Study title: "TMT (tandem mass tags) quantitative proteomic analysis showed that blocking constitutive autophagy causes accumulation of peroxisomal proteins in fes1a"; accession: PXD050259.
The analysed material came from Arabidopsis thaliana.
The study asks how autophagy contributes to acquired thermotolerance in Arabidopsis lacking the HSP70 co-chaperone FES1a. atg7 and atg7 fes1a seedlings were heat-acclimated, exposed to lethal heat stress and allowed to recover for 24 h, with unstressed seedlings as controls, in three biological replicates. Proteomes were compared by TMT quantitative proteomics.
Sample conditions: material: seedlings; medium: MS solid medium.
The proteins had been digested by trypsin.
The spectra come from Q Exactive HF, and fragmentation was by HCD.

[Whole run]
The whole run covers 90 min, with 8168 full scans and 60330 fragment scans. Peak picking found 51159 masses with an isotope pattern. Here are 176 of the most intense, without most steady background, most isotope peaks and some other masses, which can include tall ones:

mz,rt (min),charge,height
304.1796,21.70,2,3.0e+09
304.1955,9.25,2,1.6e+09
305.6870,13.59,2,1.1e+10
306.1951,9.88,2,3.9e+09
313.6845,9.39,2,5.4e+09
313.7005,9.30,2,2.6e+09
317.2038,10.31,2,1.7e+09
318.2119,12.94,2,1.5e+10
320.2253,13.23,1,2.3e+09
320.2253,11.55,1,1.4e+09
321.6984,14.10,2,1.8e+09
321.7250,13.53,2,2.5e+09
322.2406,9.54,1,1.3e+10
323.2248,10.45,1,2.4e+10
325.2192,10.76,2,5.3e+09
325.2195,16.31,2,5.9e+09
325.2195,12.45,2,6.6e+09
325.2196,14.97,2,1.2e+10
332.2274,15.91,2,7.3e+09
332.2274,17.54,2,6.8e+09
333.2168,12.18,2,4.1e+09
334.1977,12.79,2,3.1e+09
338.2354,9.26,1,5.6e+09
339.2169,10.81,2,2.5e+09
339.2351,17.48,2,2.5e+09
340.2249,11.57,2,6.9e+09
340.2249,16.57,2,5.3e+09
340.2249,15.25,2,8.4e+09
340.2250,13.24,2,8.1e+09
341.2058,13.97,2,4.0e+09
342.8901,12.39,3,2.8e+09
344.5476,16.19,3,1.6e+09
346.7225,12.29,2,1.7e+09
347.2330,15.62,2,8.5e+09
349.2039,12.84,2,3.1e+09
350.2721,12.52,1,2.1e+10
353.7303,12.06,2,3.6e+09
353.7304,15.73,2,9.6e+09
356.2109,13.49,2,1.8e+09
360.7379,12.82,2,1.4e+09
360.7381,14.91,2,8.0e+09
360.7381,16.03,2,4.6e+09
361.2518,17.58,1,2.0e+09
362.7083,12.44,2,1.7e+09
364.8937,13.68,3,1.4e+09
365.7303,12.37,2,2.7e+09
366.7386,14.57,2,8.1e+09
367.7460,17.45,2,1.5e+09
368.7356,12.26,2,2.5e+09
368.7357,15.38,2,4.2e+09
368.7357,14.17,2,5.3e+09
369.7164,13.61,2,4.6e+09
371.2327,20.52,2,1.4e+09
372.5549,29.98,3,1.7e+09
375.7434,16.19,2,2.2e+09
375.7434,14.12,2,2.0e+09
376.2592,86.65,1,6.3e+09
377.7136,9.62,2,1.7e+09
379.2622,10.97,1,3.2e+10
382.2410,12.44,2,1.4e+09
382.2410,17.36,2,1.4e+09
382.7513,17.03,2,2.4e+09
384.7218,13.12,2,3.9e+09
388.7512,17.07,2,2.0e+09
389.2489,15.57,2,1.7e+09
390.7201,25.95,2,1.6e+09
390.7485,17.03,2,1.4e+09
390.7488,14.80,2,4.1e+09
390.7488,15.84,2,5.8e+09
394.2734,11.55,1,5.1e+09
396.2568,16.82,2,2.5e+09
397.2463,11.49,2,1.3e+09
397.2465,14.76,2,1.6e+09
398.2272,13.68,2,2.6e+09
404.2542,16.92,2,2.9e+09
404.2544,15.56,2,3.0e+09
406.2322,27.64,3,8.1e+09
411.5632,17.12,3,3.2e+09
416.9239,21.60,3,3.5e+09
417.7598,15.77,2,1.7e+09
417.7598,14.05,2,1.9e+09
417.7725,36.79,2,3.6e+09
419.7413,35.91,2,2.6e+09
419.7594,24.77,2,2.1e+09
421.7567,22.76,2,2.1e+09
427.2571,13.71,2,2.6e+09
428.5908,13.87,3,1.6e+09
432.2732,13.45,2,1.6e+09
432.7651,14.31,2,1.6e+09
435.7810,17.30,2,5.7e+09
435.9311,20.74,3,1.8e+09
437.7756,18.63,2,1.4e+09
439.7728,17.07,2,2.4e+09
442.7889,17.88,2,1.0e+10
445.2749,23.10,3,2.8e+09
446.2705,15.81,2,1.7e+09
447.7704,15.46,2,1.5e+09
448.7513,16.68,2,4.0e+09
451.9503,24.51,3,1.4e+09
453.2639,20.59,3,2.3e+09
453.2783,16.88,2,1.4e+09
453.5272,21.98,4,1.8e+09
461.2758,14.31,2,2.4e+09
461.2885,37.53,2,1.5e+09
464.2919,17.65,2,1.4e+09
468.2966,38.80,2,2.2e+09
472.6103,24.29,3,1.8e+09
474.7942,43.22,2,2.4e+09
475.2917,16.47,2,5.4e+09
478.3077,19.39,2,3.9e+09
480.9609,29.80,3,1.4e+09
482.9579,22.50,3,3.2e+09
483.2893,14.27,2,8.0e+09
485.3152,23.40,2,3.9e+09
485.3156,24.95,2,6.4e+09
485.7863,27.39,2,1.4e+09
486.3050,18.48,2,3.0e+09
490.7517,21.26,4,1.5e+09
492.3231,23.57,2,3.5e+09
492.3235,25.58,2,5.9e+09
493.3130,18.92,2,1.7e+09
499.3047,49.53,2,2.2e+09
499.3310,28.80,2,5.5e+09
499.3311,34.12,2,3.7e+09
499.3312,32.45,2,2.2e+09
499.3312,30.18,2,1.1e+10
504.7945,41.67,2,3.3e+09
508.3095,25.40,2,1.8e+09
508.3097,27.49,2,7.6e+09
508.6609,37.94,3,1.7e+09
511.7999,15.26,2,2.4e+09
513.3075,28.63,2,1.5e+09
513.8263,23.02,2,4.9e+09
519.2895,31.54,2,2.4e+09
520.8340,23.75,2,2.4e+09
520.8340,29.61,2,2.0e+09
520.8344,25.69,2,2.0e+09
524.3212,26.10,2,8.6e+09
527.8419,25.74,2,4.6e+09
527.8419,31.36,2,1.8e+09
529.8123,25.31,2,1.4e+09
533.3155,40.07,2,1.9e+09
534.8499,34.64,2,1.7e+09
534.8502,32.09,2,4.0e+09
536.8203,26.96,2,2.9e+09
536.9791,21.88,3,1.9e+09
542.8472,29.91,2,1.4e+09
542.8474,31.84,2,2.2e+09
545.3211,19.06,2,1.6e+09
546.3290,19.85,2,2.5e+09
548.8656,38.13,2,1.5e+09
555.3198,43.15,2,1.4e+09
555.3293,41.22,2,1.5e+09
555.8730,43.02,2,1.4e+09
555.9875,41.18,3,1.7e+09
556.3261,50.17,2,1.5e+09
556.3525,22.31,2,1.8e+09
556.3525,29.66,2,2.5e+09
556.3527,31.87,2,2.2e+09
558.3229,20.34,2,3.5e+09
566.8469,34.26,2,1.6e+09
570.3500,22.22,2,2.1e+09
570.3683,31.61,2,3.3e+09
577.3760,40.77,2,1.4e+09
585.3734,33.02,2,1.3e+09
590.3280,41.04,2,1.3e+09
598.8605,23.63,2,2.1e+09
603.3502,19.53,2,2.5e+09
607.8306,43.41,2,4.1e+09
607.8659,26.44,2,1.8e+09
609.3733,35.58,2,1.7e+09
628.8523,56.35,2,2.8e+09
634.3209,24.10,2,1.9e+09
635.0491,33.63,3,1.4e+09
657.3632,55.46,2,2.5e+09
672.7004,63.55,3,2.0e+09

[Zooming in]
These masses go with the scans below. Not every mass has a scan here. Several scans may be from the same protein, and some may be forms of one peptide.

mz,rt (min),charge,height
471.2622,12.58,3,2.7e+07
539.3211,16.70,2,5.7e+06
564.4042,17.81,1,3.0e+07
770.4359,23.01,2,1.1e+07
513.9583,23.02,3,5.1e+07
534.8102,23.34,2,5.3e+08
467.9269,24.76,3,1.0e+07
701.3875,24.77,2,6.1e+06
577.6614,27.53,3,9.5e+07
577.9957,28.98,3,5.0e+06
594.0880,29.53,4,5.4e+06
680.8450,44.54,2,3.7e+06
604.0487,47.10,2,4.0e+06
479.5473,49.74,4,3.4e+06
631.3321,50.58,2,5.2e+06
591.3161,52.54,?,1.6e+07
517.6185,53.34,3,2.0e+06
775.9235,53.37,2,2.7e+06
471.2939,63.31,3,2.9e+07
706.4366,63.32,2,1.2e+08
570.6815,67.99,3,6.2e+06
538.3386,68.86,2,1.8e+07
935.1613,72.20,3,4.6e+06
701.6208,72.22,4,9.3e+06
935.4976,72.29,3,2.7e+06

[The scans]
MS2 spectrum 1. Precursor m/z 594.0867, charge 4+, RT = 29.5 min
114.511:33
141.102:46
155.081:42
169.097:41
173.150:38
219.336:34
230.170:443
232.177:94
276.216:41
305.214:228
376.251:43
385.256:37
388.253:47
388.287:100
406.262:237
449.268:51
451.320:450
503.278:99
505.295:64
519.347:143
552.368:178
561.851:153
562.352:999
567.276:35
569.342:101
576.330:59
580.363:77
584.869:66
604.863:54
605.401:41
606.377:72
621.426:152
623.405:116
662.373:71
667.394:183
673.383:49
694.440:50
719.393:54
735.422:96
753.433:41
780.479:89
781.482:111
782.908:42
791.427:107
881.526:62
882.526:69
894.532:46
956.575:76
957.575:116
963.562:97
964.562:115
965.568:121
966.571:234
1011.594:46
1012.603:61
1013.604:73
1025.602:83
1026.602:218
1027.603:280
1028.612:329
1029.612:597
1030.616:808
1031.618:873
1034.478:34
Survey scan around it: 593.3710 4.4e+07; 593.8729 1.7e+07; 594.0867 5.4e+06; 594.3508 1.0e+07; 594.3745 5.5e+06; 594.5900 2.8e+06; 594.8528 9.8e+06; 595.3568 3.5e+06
Suggested sequence: [TMTpro]-AEAEK[TMTpro]ADNSGPAATK[TMTpro] via the M+1 peak
Chance of being right: 99%
Source protein: Small ribosomal subunit protein RACK1z (RACK1A, O24456)
Peak labels: 451.32: y1, 552.37: y2, 623.41: y3, 694.44: y4, 376.25: b1, 505.30: b2, 576.33: b3, 569.34: b5²⁺, 604.86: b6²⁺, 662.37: b7²⁺, 719.39: b8²⁺, 791.43: b10²⁺, 606.38: y3-NH3, 782.91: b10-NH3²⁺, 305.21: cleaved tag

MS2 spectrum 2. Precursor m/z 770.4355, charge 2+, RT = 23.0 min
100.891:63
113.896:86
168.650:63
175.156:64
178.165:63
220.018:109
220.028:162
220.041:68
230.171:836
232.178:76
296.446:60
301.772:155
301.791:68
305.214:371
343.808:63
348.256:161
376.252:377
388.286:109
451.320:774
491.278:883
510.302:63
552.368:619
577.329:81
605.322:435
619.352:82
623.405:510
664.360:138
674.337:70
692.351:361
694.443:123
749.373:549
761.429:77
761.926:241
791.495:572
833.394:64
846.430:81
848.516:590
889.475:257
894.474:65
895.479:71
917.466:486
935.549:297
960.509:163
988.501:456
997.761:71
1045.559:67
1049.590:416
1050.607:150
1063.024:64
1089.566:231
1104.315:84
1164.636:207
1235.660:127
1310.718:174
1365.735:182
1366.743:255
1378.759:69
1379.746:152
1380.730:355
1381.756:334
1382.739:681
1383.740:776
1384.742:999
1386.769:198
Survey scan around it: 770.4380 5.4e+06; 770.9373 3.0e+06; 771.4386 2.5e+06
Suggested sequence: [TMTpro]-ADNSGPAATK[TMTpro]
Chance of being right: 99%
Source protein: Small ribosomal subunit protein RACK1z (RACK1A, O24456)
Peak labels: 451.32: y1, 552.37: y2, 623.41: y3, 694.44: y4, 791.50: y5, 848.52: y6, 935.55: y7, 1049.59: y8, 376.25: b1, 491.28: b2, 605.32: b3, 692.35: b4, 749.37: b5, 846.43: b6, 917.47: b7, 988.50: b8, 674.34: b4-H2O, 348.26: a1, 577.33: a3, 664.36: a4, 889.48: a7, 960.51: a8, 761.43: p-H2O²⁺, 761.93: p-NH3²⁺, 305.21: cleaved tag

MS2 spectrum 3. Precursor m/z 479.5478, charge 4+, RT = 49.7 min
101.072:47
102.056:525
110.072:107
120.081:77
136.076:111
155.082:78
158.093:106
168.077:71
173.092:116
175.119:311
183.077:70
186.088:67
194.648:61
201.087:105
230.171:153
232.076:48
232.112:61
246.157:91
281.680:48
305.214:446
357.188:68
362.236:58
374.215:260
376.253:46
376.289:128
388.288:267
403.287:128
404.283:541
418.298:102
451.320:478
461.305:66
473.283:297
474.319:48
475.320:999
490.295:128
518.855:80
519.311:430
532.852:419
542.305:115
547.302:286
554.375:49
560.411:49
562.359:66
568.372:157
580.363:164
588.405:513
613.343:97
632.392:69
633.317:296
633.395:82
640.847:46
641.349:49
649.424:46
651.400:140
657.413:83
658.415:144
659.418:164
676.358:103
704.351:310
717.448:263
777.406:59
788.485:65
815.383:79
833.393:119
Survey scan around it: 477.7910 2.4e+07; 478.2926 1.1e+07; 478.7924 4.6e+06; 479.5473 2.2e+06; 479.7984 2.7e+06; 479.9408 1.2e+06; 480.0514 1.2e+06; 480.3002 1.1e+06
Suggested sequence: [TMTpro]-VDLK[TMTpro]AEAEK[TMTpro]
Chance of being right: 99%
Source protein: Small ribosomal subunit protein RACK1z (RACK1A, O24456) (or a close relative)
Peak labels: 451.32: y1, 580.36: y2, 651.40: y3, 404.28: b1, 519.31: b2, 632.39: b3, 532.85: b4²⁺, 568.37: b5²⁺, 281.68: y2-H2O²⁺, 633.40: y3-H2O, 376.29: a1, 102.06: imm E, 305.21: cleaved tag

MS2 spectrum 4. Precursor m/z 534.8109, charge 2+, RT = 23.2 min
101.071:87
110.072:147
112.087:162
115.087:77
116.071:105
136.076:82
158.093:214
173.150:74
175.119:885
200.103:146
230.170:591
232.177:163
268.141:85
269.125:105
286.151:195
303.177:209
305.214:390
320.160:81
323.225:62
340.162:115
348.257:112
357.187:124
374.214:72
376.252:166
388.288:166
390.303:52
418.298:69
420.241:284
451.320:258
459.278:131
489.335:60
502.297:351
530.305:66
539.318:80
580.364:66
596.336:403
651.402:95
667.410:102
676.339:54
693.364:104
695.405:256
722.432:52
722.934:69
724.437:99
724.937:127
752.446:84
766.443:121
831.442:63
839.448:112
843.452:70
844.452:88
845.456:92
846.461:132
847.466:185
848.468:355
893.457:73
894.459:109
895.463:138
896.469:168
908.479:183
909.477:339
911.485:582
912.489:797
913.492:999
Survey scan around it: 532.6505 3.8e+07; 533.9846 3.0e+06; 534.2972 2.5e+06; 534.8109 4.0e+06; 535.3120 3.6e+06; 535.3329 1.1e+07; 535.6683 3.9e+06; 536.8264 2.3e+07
Suggested sequence: [TMTpro]-AYGVAQR
Chance of being right: 99%
Source protein: Small ribosomal subunit protein RACK1z (RACK1A, O24456)
Peak labels: 175.12: y1, 303.18: y2, 374.21: y3, 530.31: y5, 693.36: y6, 376.25: b1, 539.32: b2, 596.34: b3, 695.41: b4, 766.44: b5, 158.09: y1-NH3, 286.15: y2-NH3, 357.19: y3-NH3, 676.34: y6-NH3, 348.26: a1, 667.41: a4, 320.16: int. YGV, 101.07: imm Q, 112.09: imm R-NH3, 136.08: imm Y, 305.21: cleaved tag

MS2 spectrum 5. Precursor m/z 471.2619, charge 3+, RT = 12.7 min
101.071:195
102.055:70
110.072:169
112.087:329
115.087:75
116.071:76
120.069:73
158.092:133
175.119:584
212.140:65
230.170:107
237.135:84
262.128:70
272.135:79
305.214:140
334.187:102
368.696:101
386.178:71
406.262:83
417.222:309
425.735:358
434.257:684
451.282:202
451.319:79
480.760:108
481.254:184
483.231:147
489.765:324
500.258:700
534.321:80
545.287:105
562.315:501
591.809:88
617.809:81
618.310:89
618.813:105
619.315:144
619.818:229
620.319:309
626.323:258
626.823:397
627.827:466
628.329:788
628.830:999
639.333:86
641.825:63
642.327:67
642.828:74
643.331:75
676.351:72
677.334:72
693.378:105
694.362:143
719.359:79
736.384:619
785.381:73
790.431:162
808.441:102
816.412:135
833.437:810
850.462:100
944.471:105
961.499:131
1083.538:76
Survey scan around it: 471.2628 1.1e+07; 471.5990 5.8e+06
Suggested sequence: [TMTpro]-EQPPRPNNR
Chance of being right: 99%
Source protein: Large ribosomal subunit protein eL36x (RPL36C, Q9LZ57)
Peak labels: 175.12: y1, 500.26: y4, 850.46: y7, 425.74: y7²⁺, 489.77: y8²⁺, 434.26: b1, 562.32: b2, 158.09: y1-NH3, 272.14: y2-NH3, 386.18: y3-NH3, 483.23: y4-NH3, 639.33: y5-NH3, 736.38: y6-NH3, 368.70: y6-NH3²⁺, 833.44: y7-NH3, 417.22: y7-NH3²⁺, 961.50: y8-NH3, 481.25: y8-NH3²⁺, 545.29: b2-NH3, 406.26: a1, 534.32: a2, 676.35: int. PPRPNN, 101.07: imm Q, 102.06: imm E, 112.09: imm R-NH3, 305.21: cleaved tag

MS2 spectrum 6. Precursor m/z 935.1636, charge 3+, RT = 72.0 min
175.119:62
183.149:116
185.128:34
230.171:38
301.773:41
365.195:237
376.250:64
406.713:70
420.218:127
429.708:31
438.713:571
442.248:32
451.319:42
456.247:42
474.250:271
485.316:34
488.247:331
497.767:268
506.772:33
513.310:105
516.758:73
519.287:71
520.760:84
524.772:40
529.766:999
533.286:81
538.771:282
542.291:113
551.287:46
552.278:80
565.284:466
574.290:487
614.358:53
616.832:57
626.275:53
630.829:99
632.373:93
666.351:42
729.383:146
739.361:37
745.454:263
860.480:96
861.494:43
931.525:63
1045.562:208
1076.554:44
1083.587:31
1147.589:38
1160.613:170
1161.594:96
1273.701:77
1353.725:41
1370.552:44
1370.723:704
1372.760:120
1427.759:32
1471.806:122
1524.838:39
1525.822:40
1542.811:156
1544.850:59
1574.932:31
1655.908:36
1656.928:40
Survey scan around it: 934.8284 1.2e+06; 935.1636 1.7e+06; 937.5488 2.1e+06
Suggested sequence: [TMTpro]-AHTDM[Oxidation]VTAIATPIDNADIIVSASR via the M+1 peak
Chance of being right: 99%
Source protein: Small ribosomal subunit protein RACK1z (RACK1A, O24456)
Peak labels: 175.12: y1, 420.22: y4, 519.29: y5, 632.37: y6, 745.45: y7, 860.48: y8, 931.53: y9, 1045.56: y10, 1370.72: y13, 1542.81: y15, 1655.91: y16, 376.25: b1, 513.31: b2, 614.36: b3, 729.38: b4, 365.20: b4²⁺, 438.71: b5²⁺, 488.25: b6²⁺, 538.77: b7²⁺, 574.29: b8²⁺, 630.83: b9²⁺, 666.35: b10²⁺, 429.71: b5-H2O²⁺, 529.77: b7-H2O²⁺, 565.28: b8-H2O²⁺, 485.32: a2, 185.13: int. AI, 626.28: int. PIDNAD

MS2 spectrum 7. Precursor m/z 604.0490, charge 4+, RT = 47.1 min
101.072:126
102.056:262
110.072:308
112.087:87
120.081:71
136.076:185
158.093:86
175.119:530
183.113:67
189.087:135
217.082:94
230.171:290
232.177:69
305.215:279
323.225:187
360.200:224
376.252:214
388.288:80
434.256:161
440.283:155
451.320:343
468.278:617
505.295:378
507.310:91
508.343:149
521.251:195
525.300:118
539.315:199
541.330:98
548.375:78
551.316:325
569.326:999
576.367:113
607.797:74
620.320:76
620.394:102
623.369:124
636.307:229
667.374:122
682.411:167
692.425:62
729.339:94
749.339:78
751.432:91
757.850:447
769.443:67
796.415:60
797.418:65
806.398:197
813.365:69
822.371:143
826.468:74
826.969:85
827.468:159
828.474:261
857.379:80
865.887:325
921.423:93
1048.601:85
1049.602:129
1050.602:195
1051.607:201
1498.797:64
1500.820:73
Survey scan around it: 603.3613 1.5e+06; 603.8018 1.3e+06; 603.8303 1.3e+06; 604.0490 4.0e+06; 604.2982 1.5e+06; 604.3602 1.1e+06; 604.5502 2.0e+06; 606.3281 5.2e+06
Suggested sequence: [TMTpro]-YTISEGGEGHRDWVSC[Carbamidomethyl]VR via the M+1 peak
Chance of being right: 99%
Source protein: Small ribosomal subunit protein RACK1z (RACK1A, O24456)
Peak labels: 175.12: y1, 521.25: y4, 620.32: y5, 806.40: y6, 921.42: y7, 607.80: y9²⁺, 636.31: y10²⁺, 729.34: y12²⁺, 757.85: y13²⁺, 822.37: y14²⁺, 865.89: y15²⁺, 468.28: b1, 569.33: b2, 682.41: b3, 769.44: b4, 158.09: y1-NH3, 749.34: y13-NH3²⁺, 813.37: y14-H2O²⁺, 857.38: y15-NH3²⁺, 551.32: b2-H2O, 751.43: b4-H2O, 440.28: a1, 541.33: a2, 189.09: int. SE-CO, 217.08: int. SE, 102.06: imm E, 110.07: imm H, 112.09: imm R-NH3, 136.08: imm Y, 305.22: cleaved tag

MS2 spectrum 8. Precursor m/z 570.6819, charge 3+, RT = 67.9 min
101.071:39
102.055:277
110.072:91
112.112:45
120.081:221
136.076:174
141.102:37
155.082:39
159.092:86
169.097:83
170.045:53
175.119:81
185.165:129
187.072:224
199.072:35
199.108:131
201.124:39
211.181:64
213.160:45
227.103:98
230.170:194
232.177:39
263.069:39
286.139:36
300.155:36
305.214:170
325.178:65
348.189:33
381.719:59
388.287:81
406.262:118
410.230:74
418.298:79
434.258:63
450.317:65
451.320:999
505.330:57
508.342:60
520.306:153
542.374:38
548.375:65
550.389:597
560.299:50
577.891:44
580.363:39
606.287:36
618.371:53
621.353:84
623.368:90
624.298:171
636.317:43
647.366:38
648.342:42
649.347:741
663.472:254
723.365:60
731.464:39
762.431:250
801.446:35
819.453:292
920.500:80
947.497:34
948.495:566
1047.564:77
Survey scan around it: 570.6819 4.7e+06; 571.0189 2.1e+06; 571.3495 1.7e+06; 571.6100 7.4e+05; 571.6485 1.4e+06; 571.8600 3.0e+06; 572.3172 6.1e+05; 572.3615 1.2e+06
Suggested sequence: [TMTpro]-TNELGEVLVK[TMTpro]
Chance of being right: 99%
Source protein: Myosin-1 (VIII-1, Q9LHE9)
Peak labels: 451.32: y1, 550.39: y2, 663.47: y3, 406.26: b1, 520.31: b2, 649.35: b3, 762.43: b4, 819.45: b5, 948.50: b6, 1047.56: b7, 801.45: b5-H2O, 621.35: a3, 920.50: a6, 185.17: int. VL-CO, 187.07: int. GE, 213.16: int. VL, 286.14: int. GEV, 300.16: int. ELG, 102.06: imm E, 305.21: cleaved tag

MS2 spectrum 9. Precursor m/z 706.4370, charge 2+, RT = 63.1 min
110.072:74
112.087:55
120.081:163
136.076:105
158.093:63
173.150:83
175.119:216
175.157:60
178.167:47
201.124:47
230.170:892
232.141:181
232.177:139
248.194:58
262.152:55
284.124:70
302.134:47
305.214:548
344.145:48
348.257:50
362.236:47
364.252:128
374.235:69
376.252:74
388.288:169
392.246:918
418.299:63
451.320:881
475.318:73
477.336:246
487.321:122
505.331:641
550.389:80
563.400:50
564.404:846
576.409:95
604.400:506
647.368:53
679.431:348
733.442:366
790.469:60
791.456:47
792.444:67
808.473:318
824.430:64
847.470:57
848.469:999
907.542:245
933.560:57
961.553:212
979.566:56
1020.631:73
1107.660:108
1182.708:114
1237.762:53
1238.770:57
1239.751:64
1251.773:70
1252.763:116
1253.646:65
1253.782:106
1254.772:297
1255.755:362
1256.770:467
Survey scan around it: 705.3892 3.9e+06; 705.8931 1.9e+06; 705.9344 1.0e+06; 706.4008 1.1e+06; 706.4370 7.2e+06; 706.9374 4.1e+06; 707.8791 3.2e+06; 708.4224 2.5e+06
Suggested sequence: [TMTpro]-SIVEDLK[TMTpro]
Chance of being right: 99%
Source protein: Small ribosomal subunit protein RACK1z (RACK1A, O24456)
Peak labels: 451.32: y1, 564.40: y2, 679.43: y3, 808.47: y4, 907.54: y5, 1020.63: y6, 392.25: b1, 505.33: b2, 604.40: b3, 733.44: b4, 848.47: b5, 961.55: b6, 790.47: y4-H2O, 487.32: b2-H2O, 364.25: a1, 477.34: a2, 576.41: a3, 933.56: a6, 344.15: int. VED, 305.21: cleaved tag

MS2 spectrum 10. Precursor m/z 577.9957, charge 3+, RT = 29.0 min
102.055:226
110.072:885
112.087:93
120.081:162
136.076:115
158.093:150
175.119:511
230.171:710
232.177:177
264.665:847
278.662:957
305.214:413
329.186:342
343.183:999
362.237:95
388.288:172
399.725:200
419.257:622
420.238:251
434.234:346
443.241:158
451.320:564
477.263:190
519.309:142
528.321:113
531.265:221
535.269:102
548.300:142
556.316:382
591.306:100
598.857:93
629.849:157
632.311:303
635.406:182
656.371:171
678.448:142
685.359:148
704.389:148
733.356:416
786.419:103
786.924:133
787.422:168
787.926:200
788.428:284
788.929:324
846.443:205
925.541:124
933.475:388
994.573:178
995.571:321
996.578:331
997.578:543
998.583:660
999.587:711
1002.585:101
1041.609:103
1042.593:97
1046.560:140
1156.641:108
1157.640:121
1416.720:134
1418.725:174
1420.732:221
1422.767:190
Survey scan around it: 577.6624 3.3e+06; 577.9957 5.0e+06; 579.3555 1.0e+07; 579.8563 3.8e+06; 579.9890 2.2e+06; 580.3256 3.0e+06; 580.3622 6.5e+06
Suggested sequence: [TMTpro]-DDK[TMTpro]AYGVAQR via the M+1 peak
Chance of being right: 60%
Source protein: Small ribosomal subunit protein RACK1z (RACK1A, O24456), if the peptide is right
Peak labels: 175.12: y1, 598.86: y8²⁺, 656.37: y9²⁺, 420.24: b1, 535.27: b2, 629.85: b6²⁺, 158.09: y1-NH3, 112.09: imm R-NH3, 136.08: imm Y, 305.21: cleaved tag

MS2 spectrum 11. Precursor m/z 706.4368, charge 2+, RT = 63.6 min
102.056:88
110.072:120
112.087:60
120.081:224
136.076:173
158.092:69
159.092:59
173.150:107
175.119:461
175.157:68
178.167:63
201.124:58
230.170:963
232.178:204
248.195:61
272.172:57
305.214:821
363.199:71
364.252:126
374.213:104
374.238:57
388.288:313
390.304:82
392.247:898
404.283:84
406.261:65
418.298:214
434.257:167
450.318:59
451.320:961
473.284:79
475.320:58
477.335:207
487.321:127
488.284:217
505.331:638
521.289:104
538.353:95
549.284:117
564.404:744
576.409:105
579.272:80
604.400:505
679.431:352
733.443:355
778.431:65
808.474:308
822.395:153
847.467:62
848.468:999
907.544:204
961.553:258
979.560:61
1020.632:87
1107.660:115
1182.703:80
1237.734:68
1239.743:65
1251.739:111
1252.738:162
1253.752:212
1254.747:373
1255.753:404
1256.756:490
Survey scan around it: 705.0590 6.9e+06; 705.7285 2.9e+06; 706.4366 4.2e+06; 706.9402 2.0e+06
Same precursor as scan 9. Recurring here: that scan's b5, b6, y1, y2, y3, y4, y5 and y6.
Suggested sequence: [TMTpro]-SIVEDLK[TMTpro]
Chance of being right: 99%
Source protein: Small ribosomal subunit protein RACK1z (RACK1A, O24456)
Peak labels: 451.32: y1, 564.40: y2, 679.43: y3, 808.47: y4, 907.54: y5, 1020.63: y6, 392.25: b1, 505.33: b2, 604.40: b3, 733.44: b4, 848.47: b5, 961.55: b6, 487.32: b2-H2O, 364.25: a1, 477.34: a2, 576.41: a3, 102.06: imm E, 305.21: cleaved tag

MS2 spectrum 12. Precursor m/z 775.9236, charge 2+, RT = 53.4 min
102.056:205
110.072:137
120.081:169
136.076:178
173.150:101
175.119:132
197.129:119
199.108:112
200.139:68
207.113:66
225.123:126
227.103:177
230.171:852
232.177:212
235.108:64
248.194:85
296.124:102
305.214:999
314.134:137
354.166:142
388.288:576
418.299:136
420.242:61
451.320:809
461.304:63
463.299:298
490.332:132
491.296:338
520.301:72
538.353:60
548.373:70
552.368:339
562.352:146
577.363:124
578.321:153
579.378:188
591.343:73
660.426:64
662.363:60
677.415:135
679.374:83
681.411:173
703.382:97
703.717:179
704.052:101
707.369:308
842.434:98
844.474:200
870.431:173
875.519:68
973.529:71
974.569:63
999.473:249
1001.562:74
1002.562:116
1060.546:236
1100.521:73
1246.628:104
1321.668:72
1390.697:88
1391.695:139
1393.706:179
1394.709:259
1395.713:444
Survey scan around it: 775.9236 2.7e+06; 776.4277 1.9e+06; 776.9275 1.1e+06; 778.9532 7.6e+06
Suggested sequence: [TMTpro]-WSEYETK[TMTpro]
Chance of being right: 99%
Source protein: Myosin-1 (VIII-1, Q9LHE9) (or a close relative)
Peak labels: 451.32: y1, 552.37: y2, 681.41: y3, 844.47: y4, 1060.55: y6, 491.30: b1, 578.32: b2, 707.37: b3, 870.43: b4, 999.47: b5, 1100.52: b6, 463.30: a1, 679.37: a3, 842.43: a4, 102.06: imm E, 136.08: imm Y, 305.21: cleaved tag

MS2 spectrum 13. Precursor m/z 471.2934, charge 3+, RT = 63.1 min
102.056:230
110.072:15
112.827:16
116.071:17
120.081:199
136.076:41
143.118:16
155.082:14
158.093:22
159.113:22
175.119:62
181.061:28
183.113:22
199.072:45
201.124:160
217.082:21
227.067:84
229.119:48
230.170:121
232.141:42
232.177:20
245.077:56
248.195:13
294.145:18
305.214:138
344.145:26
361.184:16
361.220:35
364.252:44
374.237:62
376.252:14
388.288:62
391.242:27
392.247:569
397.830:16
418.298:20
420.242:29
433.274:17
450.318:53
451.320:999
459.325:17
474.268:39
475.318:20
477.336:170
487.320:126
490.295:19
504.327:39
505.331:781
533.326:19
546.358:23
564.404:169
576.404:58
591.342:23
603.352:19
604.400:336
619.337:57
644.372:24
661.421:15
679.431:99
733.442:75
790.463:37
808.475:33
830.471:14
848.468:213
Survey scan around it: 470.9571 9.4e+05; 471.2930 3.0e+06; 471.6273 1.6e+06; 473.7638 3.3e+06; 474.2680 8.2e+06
Same neutral mass as scan 11, in a different charge state and at about the same time. Recurring here: scan 11's b2, b3, b4, b5, y1, y2, y3 and y4.
Suggested sequence: [TMTpro]-SIVEDLK[TMTpro]
Chance of being right: 99%
Source protein: Small ribosomal subunit protein RACK1z (RACK1A, O24456)
Peak labels: 451.32: y1, 564.40: y2, 679.43: y3, 808.48: y4, 392.25: b1, 505.33: b2, 604.40: b3, 733.44: b4, 848.47: b5, 661.42: y3-H2O, 790.46: y4-H2O, 487.32: b2-H2O, 364.25: a1, 477.34: a2, 576.40: a3, 201.12: int. VE-CO, 217.08: int. ED-CO, 227.07: int. ED-H2O, 229.12: int. VE, 245.08: int. ED, 344.15: int. VED, 102.06: imm E, 305.21: cleaved tag

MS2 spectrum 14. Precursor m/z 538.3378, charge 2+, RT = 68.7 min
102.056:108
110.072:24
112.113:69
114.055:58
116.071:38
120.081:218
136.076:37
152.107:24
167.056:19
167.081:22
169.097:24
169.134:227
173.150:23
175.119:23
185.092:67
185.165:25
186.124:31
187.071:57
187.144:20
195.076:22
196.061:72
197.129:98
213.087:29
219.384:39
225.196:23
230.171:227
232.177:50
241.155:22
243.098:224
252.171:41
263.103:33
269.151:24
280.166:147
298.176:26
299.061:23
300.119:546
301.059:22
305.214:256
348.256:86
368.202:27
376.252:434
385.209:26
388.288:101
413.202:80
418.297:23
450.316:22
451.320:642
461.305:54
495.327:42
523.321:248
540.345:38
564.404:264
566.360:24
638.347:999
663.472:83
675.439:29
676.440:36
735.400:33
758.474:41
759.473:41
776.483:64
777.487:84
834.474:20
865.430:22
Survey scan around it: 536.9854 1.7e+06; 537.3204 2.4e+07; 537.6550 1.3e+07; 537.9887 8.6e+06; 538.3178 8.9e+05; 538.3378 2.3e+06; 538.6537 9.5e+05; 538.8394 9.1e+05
Suggested sequence: [Acetyl]-AEGLVLK[TMTpro]
Chance of being right: 99%
Source protein: Small ribosomal subunit protein RACK1z (RACK1A, O24456) (or a close relative)
Peak labels: 451.32: y1, 564.40: y2, 663.47: y3, 114.06: b1, 243.10: b2, 300.12: b3, 413.20: b4, 385.21: a4, 102.06: imm E, 305.21: cleaved tag

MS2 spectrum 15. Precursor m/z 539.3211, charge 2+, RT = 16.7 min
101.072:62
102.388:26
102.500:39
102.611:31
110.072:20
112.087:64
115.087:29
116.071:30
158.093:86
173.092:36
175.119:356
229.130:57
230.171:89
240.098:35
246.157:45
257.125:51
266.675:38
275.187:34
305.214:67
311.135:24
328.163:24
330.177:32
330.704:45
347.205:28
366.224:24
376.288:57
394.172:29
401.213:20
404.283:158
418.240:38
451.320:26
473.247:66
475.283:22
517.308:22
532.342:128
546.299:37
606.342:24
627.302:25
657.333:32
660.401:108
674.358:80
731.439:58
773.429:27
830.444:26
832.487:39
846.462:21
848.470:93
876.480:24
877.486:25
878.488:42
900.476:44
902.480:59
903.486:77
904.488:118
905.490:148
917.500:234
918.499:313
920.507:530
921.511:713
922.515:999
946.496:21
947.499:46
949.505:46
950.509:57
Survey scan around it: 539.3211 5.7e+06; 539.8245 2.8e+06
Suggested sequence: [TMTpro]-VQQATAR
Chance of being right: 99%
Source protein: Structural maintenance of chromosomes protein 2-1 (SMC2-1, Q9C5Y4)
Peak labels: 175.12: y1, 246.16: y2, 347.21: y3, 418.24: y4, 546.30: y5, 674.36: y6, 404.28: b1, 532.34: b2, 660.40: b3, 731.44: b4, 832.49: b5, 158.09: y1-NH3, 229.13: y2-NH3, 330.18: y3-NH3, 401.21: y4-NH3, 657.33: y6-NH3, 376.29: a1, 328.16: int. QQA, 101.07: imm Q, 112.09: imm R-NH3, 305.21: cleaved tag

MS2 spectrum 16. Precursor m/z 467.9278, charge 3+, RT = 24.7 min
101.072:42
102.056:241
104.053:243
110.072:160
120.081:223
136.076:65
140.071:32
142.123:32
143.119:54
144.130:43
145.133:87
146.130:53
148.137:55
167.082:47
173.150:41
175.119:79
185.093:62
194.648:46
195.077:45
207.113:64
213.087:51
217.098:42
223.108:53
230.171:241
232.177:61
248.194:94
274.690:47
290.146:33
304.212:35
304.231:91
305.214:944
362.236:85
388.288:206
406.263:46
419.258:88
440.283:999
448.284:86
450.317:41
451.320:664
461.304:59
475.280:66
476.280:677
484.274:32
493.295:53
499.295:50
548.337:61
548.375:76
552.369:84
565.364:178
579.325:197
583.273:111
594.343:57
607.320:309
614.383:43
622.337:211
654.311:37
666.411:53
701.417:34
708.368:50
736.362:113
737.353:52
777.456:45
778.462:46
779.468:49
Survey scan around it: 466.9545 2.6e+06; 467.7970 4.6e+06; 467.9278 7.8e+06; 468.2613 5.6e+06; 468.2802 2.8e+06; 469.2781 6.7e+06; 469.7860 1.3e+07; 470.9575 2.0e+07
Suggested sequence: [TMTpro]-GGGMETNK[TMTpro]
Chance of being right: 99%
Source protein: Neuronal acetylcholine receptor subunit alpha-5 (Q8LFX2)
Peak labels: 451.32: y1, 565.36: y2, 666.41: y3, 362.24: b1, 419.26: b2, 476.28: b3, 607.32: b4, 736.36: b5, 548.34: y2-NH3, 448.28: a3, 579.33: a4, 708.37: a5, 102.06: imm E, 104.05: imm M, 305.21: cleaved tag

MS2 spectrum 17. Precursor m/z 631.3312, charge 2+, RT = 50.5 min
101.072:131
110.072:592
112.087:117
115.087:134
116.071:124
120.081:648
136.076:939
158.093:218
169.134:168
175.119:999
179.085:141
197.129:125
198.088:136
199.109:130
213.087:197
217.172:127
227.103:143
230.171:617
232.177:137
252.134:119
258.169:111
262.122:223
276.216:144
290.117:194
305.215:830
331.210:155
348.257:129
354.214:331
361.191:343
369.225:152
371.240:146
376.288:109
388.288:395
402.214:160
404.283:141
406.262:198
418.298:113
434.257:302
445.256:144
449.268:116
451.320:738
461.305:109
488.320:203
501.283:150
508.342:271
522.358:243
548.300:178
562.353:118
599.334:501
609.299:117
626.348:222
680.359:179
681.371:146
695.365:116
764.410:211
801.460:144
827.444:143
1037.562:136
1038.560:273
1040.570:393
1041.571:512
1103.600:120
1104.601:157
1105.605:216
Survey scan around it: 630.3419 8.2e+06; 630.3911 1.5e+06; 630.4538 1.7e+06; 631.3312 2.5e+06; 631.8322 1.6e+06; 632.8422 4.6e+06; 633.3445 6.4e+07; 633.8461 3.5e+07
Suggested sequence: [TMTpro]-EM[Oxidation]YFPVR
Chance of being right: 95%
Source protein: Large ribosomal subunit protein uL29w (RPL35D, Q9LZ41)
Peak labels: 175.12: y1, 371.24: y3, 681.37: y5, 434.26: b1, 158.09: y1-NH3, 354.21: y3-NH3, 501.28: y4-NH3, 764.41: y6-CH4SO, 680.36: b3-CH4SO, 406.26: a1, 599.33: p-CH4SO²⁺, 112.09: imm R-NH3, 120.08: imm F, 136.08: imm Y, 305.22: cleaved tag

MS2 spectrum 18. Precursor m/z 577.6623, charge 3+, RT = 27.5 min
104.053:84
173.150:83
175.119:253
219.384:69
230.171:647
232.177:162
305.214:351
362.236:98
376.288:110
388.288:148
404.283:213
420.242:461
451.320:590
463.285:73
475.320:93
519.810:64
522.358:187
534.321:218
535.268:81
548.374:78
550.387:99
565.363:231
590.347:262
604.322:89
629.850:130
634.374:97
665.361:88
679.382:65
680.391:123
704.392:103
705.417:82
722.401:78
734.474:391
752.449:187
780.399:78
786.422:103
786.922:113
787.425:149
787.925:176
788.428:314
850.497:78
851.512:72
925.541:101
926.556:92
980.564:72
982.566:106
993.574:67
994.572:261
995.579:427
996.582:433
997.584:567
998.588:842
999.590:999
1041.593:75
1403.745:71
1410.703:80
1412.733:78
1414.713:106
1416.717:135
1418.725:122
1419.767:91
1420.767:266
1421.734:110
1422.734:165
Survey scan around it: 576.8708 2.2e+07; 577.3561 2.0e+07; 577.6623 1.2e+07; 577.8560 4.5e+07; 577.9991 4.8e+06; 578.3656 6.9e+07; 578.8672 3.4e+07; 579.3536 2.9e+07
Suggested sequence: [TMTpro]-DDK[TMTpro]AYGVAQR
Chance of being right: 90%
Source protein: Small ribosomal subunit protein RACK1z (RACK1A, O24456)
Peak labels: 175.12: y1, 420.24: b1, 535.27: b2, 519.81: b4²⁺, 629.85: b6²⁺, 679.38: b7²⁺, 590.35: y8-NH3²⁺, 305.21: cleaved tag

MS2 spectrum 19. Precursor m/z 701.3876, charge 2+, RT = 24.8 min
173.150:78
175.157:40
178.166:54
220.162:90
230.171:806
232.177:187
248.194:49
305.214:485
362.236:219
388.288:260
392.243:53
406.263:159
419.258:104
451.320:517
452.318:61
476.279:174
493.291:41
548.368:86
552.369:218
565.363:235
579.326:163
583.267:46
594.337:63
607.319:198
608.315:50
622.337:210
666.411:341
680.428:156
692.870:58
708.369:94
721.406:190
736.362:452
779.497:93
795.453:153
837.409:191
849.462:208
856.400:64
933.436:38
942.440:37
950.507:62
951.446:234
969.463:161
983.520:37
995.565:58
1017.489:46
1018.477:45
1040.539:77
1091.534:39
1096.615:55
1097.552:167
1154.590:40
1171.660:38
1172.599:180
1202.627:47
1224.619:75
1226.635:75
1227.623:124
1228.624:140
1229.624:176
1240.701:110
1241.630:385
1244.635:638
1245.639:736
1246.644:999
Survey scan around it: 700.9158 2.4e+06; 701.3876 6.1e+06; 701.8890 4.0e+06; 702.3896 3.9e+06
The same neutral mass as scan 16, in a different charge state and at about the same time. The peaks in common include scan 16's b1, b2, b3, b4, b5, y1, y2 and y3.
Suggested sequence: [TMTpro]-GGGMETNK[TMTpro]
Chance of being right: 99%
Source protein: Neuronal acetylcholine receptor subunit alpha-5 (Q8LFX2)
Peak labels: 451.32: y1, 565.36: y2, 666.41: y3, 795.45: y4, 983.52: y6, 1040.54: y7, 362.24: b1, 419.26: b2, 476.28: b3, 607.32: b4, 736.36: b5, 837.41: b6, 951.45: b7, 933.44: b7-H2O, 579.33: a4, 708.37: a5, 692.87: p-NH3²⁺, 305.21: cleaved tag

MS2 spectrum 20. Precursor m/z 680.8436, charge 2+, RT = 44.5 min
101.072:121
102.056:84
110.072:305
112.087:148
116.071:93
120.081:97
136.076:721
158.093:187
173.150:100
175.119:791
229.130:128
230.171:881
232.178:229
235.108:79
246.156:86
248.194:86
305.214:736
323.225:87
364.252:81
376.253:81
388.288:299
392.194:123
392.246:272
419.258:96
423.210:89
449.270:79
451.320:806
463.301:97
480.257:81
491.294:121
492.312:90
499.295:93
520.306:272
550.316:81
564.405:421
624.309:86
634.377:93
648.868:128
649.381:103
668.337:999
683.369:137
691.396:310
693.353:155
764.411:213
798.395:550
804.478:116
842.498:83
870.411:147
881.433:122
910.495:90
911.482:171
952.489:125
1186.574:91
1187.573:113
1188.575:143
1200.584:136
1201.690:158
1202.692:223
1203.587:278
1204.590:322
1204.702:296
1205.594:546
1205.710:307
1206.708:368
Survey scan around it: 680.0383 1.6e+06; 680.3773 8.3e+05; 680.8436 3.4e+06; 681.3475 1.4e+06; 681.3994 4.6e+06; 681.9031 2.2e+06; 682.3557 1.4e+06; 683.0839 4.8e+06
Suggested sequence: [TMTpro]-WSDTSAYAR
Chance of being right: 99%
Source protein: Myosin-1 (VIII-1, Q9LHE9)
Peak labels: 175.12: y1, 246.16: y2, 480.26: y4, 668.34: y6, 491.29: b1, 693.35: b3, 881.43: b5, 1186.57: b8, 158.09: y1-NH3, 229.13: y2-NH3, 392.19: y3-NH3, 463.30: a1, 112.09: imm R-NH3, 136.08: imm Y, 305.21: cleaved tag, 1187.57: b8 M+1, 1188.58: b8 M+2
Probable co-eluting peptide: [TMTpro]-SGAYDLK[TMTpro], 2+, precursor 681.40. Ions: 449.27: b2, 451.32: y1, 520.31: b3, 564.41: y2, 683.37: b4, 798.40: b5, 842.50: y4, 911.48: b6

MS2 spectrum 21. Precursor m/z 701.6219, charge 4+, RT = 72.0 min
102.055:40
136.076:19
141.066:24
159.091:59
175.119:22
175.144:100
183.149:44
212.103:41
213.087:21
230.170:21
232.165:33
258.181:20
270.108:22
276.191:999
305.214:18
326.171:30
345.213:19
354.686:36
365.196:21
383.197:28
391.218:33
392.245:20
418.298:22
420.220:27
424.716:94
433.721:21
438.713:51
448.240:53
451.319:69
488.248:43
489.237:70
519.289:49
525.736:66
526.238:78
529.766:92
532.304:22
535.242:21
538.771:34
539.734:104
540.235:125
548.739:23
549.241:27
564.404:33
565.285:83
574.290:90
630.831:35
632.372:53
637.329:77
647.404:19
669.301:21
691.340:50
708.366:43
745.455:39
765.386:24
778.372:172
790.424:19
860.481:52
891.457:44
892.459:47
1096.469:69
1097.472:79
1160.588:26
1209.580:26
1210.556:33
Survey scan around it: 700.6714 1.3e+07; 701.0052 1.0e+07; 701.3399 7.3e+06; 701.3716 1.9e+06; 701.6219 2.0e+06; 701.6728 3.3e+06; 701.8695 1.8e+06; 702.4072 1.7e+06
Suggested sequence: [TMTpro]-AHTDM[Oxidation]VTAIATPIDNADIIVSASR via the M+1 peak
Chance of being right: 99%
Source protein: Small ribosomal subunit protein RACK1z (RACK1A, O24456)
Peak labels: 175.12: y1, 420.22: y4, 519.29: y5, 632.37: y6, 745.46: y7, 860.48: y8, 1160.59: y11, 365.20: b4²⁺, 438.71: b5²⁺, 488.25: b6²⁺, 538.77: b7²⁺, 574.29: b8²⁺, 630.83: b9²⁺, 529.77: b7-H2O²⁺, 565.29: b8-H2O²⁺, 326.17: int. PID, 305.21: cleaved tag

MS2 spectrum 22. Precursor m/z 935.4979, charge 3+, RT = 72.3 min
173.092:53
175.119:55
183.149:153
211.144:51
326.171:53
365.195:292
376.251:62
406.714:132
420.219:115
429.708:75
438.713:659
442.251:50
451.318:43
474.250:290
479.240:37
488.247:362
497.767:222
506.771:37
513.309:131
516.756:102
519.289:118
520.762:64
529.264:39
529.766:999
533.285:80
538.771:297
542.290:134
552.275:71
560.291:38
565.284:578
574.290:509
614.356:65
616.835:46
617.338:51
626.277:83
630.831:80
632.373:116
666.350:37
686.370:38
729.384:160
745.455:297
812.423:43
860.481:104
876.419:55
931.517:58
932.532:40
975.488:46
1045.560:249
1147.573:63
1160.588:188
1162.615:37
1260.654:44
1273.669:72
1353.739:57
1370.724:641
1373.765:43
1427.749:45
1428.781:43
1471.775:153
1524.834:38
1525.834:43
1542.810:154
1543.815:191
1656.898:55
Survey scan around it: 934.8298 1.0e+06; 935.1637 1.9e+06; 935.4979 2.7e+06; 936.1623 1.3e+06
Suggested sequence: [TMTpro]-AHTDM[Oxidation]VTAIATPIDNADIIVSASR via the M+2 peak
Chance of being right: 99%
Source protein: Small ribosomal subunit protein RACK1z (RACK1A, O24456)
Peak labels: 175.12: y1, 420.22: y4, 519.29: y5, 632.37: y6, 745.46: y7, 860.48: y8, 931.52: y9, 1045.56: y10, 1160.59: y11, 1273.67: y12, 1370.72: y13, 1471.78: y14, 1542.81: y15, 376.25: b1, 513.31: b2, 614.36: b3, 729.38: b4, 365.20: b4²⁺, 876.42: b5, 438.71: b5²⁺, 975.49: b6, 488.25: b6²⁺, 538.77: b7²⁺, 1147.57: b8, 574.29: b8²⁺, 1260.65: b9, 630.83: b9²⁺, 666.35: b10²⁺, 812.42: b5-CH4SO, 429.71: b5-H2O²⁺, 479.24: b6-H2O²⁺, 529.77: b7-H2O²⁺, 565.28: b8-H2O²⁺, 173.09: int. TA, 183.15: int. PI-CO, 211.14: int. PI, 326.17: int. PID, 626.28: int. PIDNAD, 1543.82: y15 M+1

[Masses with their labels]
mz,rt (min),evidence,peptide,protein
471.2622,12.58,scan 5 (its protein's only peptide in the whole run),[TMTpro]-EQPPRPNNR,RPL36C (rests on one peptide)
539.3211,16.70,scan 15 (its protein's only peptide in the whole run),[TMTpro]-VQQATAR,SMC2-1 (rests on one peptide)
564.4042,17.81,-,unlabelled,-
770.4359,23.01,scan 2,[TMTpro]-ADNSGPAATK[TMTpro],RACK1A
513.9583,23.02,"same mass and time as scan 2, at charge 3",[TMTpro]-ADNSGPAATK[TMTpro],RACK1A
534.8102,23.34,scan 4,[TMTpro]-AYGVAQR,RACK1A
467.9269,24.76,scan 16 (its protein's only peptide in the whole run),[TMTpro]-GGGMETNK[TMTpro],Neuronal acetylcholine receptor subunit alpha-5 (Q8LFX2) (rests on one peptide)
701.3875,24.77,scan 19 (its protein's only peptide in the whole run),[TMTpro]-GGGMETNK[TMTpro],Neuronal acetylcholine receptor subunit alpha-5 (Q8LFX2) (rests on one peptide)
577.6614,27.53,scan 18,[TMTpro]-DDK[TMTpro]AYGVAQR,RACK1A
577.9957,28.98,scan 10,[TMTpro]-DDK[TMTpro]AYGVAQR via the M+1 peak (uncertain),"RACK1A, if the peptide is right"
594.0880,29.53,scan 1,[TMTpro]-AEAEK[TMTpro]ADNSGPAATK[TMTpro] via the M+1 peak,RACK1A
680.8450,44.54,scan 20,[TMTpro]-WSDTSAYAR,VIII-1
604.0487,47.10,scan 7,[TMTpro]-YTISEGGEGHRDWVSC[Carbamidomethyl]VR via the M+1 peak,RACK1A
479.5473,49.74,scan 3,[TMTpro]-VDLK[TMTpro]AEAEK[TMTpro],RACK1A (or a close relative)
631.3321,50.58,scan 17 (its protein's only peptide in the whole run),[TMTpro]-EM[Oxidation]YFPVR,RPL35D (rests on one peptide)
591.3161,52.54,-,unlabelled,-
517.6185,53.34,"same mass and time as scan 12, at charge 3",[TMTpro]-WSEYETK[TMTpro],VIII-1 (or a close relative)
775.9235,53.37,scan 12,[TMTpro]-WSEYETK[TMTpro],VIII-1 (or a close relative)
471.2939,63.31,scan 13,[TMTpro]-SIVEDLK[TMTpro],RACK1A
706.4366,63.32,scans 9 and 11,[TMTpro]-SIVEDLK[TMTpro],RACK1A
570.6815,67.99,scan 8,[TMTpro]-TNELGEVLVK[TMTpro],VIII-1
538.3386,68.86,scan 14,[Acetyl]-AEGLVLK[TMTpro],RACK1A (or a close relative)
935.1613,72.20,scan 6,[TMTpro]-AHTDM[Oxidation]VTAIATPIDNADIIVSASR via the M+1 peak,RACK1A
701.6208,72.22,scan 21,[TMTpro]-AHTDM[Oxidation]VTAIATPIDNADIIVSASR via the M+1 peak,RACK1A
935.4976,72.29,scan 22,[TMTpro]-AHTDM[Oxidation]VTAIATPIDNADIIVSASR via the M+2 peak,RACK1A

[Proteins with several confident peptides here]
- Scans 1, 2, 3, 4, 6, 7, 9, 11, 13, 14, 18, 21 and 22: 9 peptides of Small ribosomal subunit protein RACK1z (RACK1A, O24456). These scans cover residues 2-8, 13-36, 48-57, 140-157 and 267-292 of its 327 residues. 2 of the peptides could also come from a close relative. Scan 10 may belong here too.
- Scans 8, 12 and 20: 3 peptides of Myosin-1 (VIII-1, Q9LHE9). These scans cover residues 103-111, 944-953 and 992-998 of its 1166 residues. 1 of the peptides could also come from a close relative.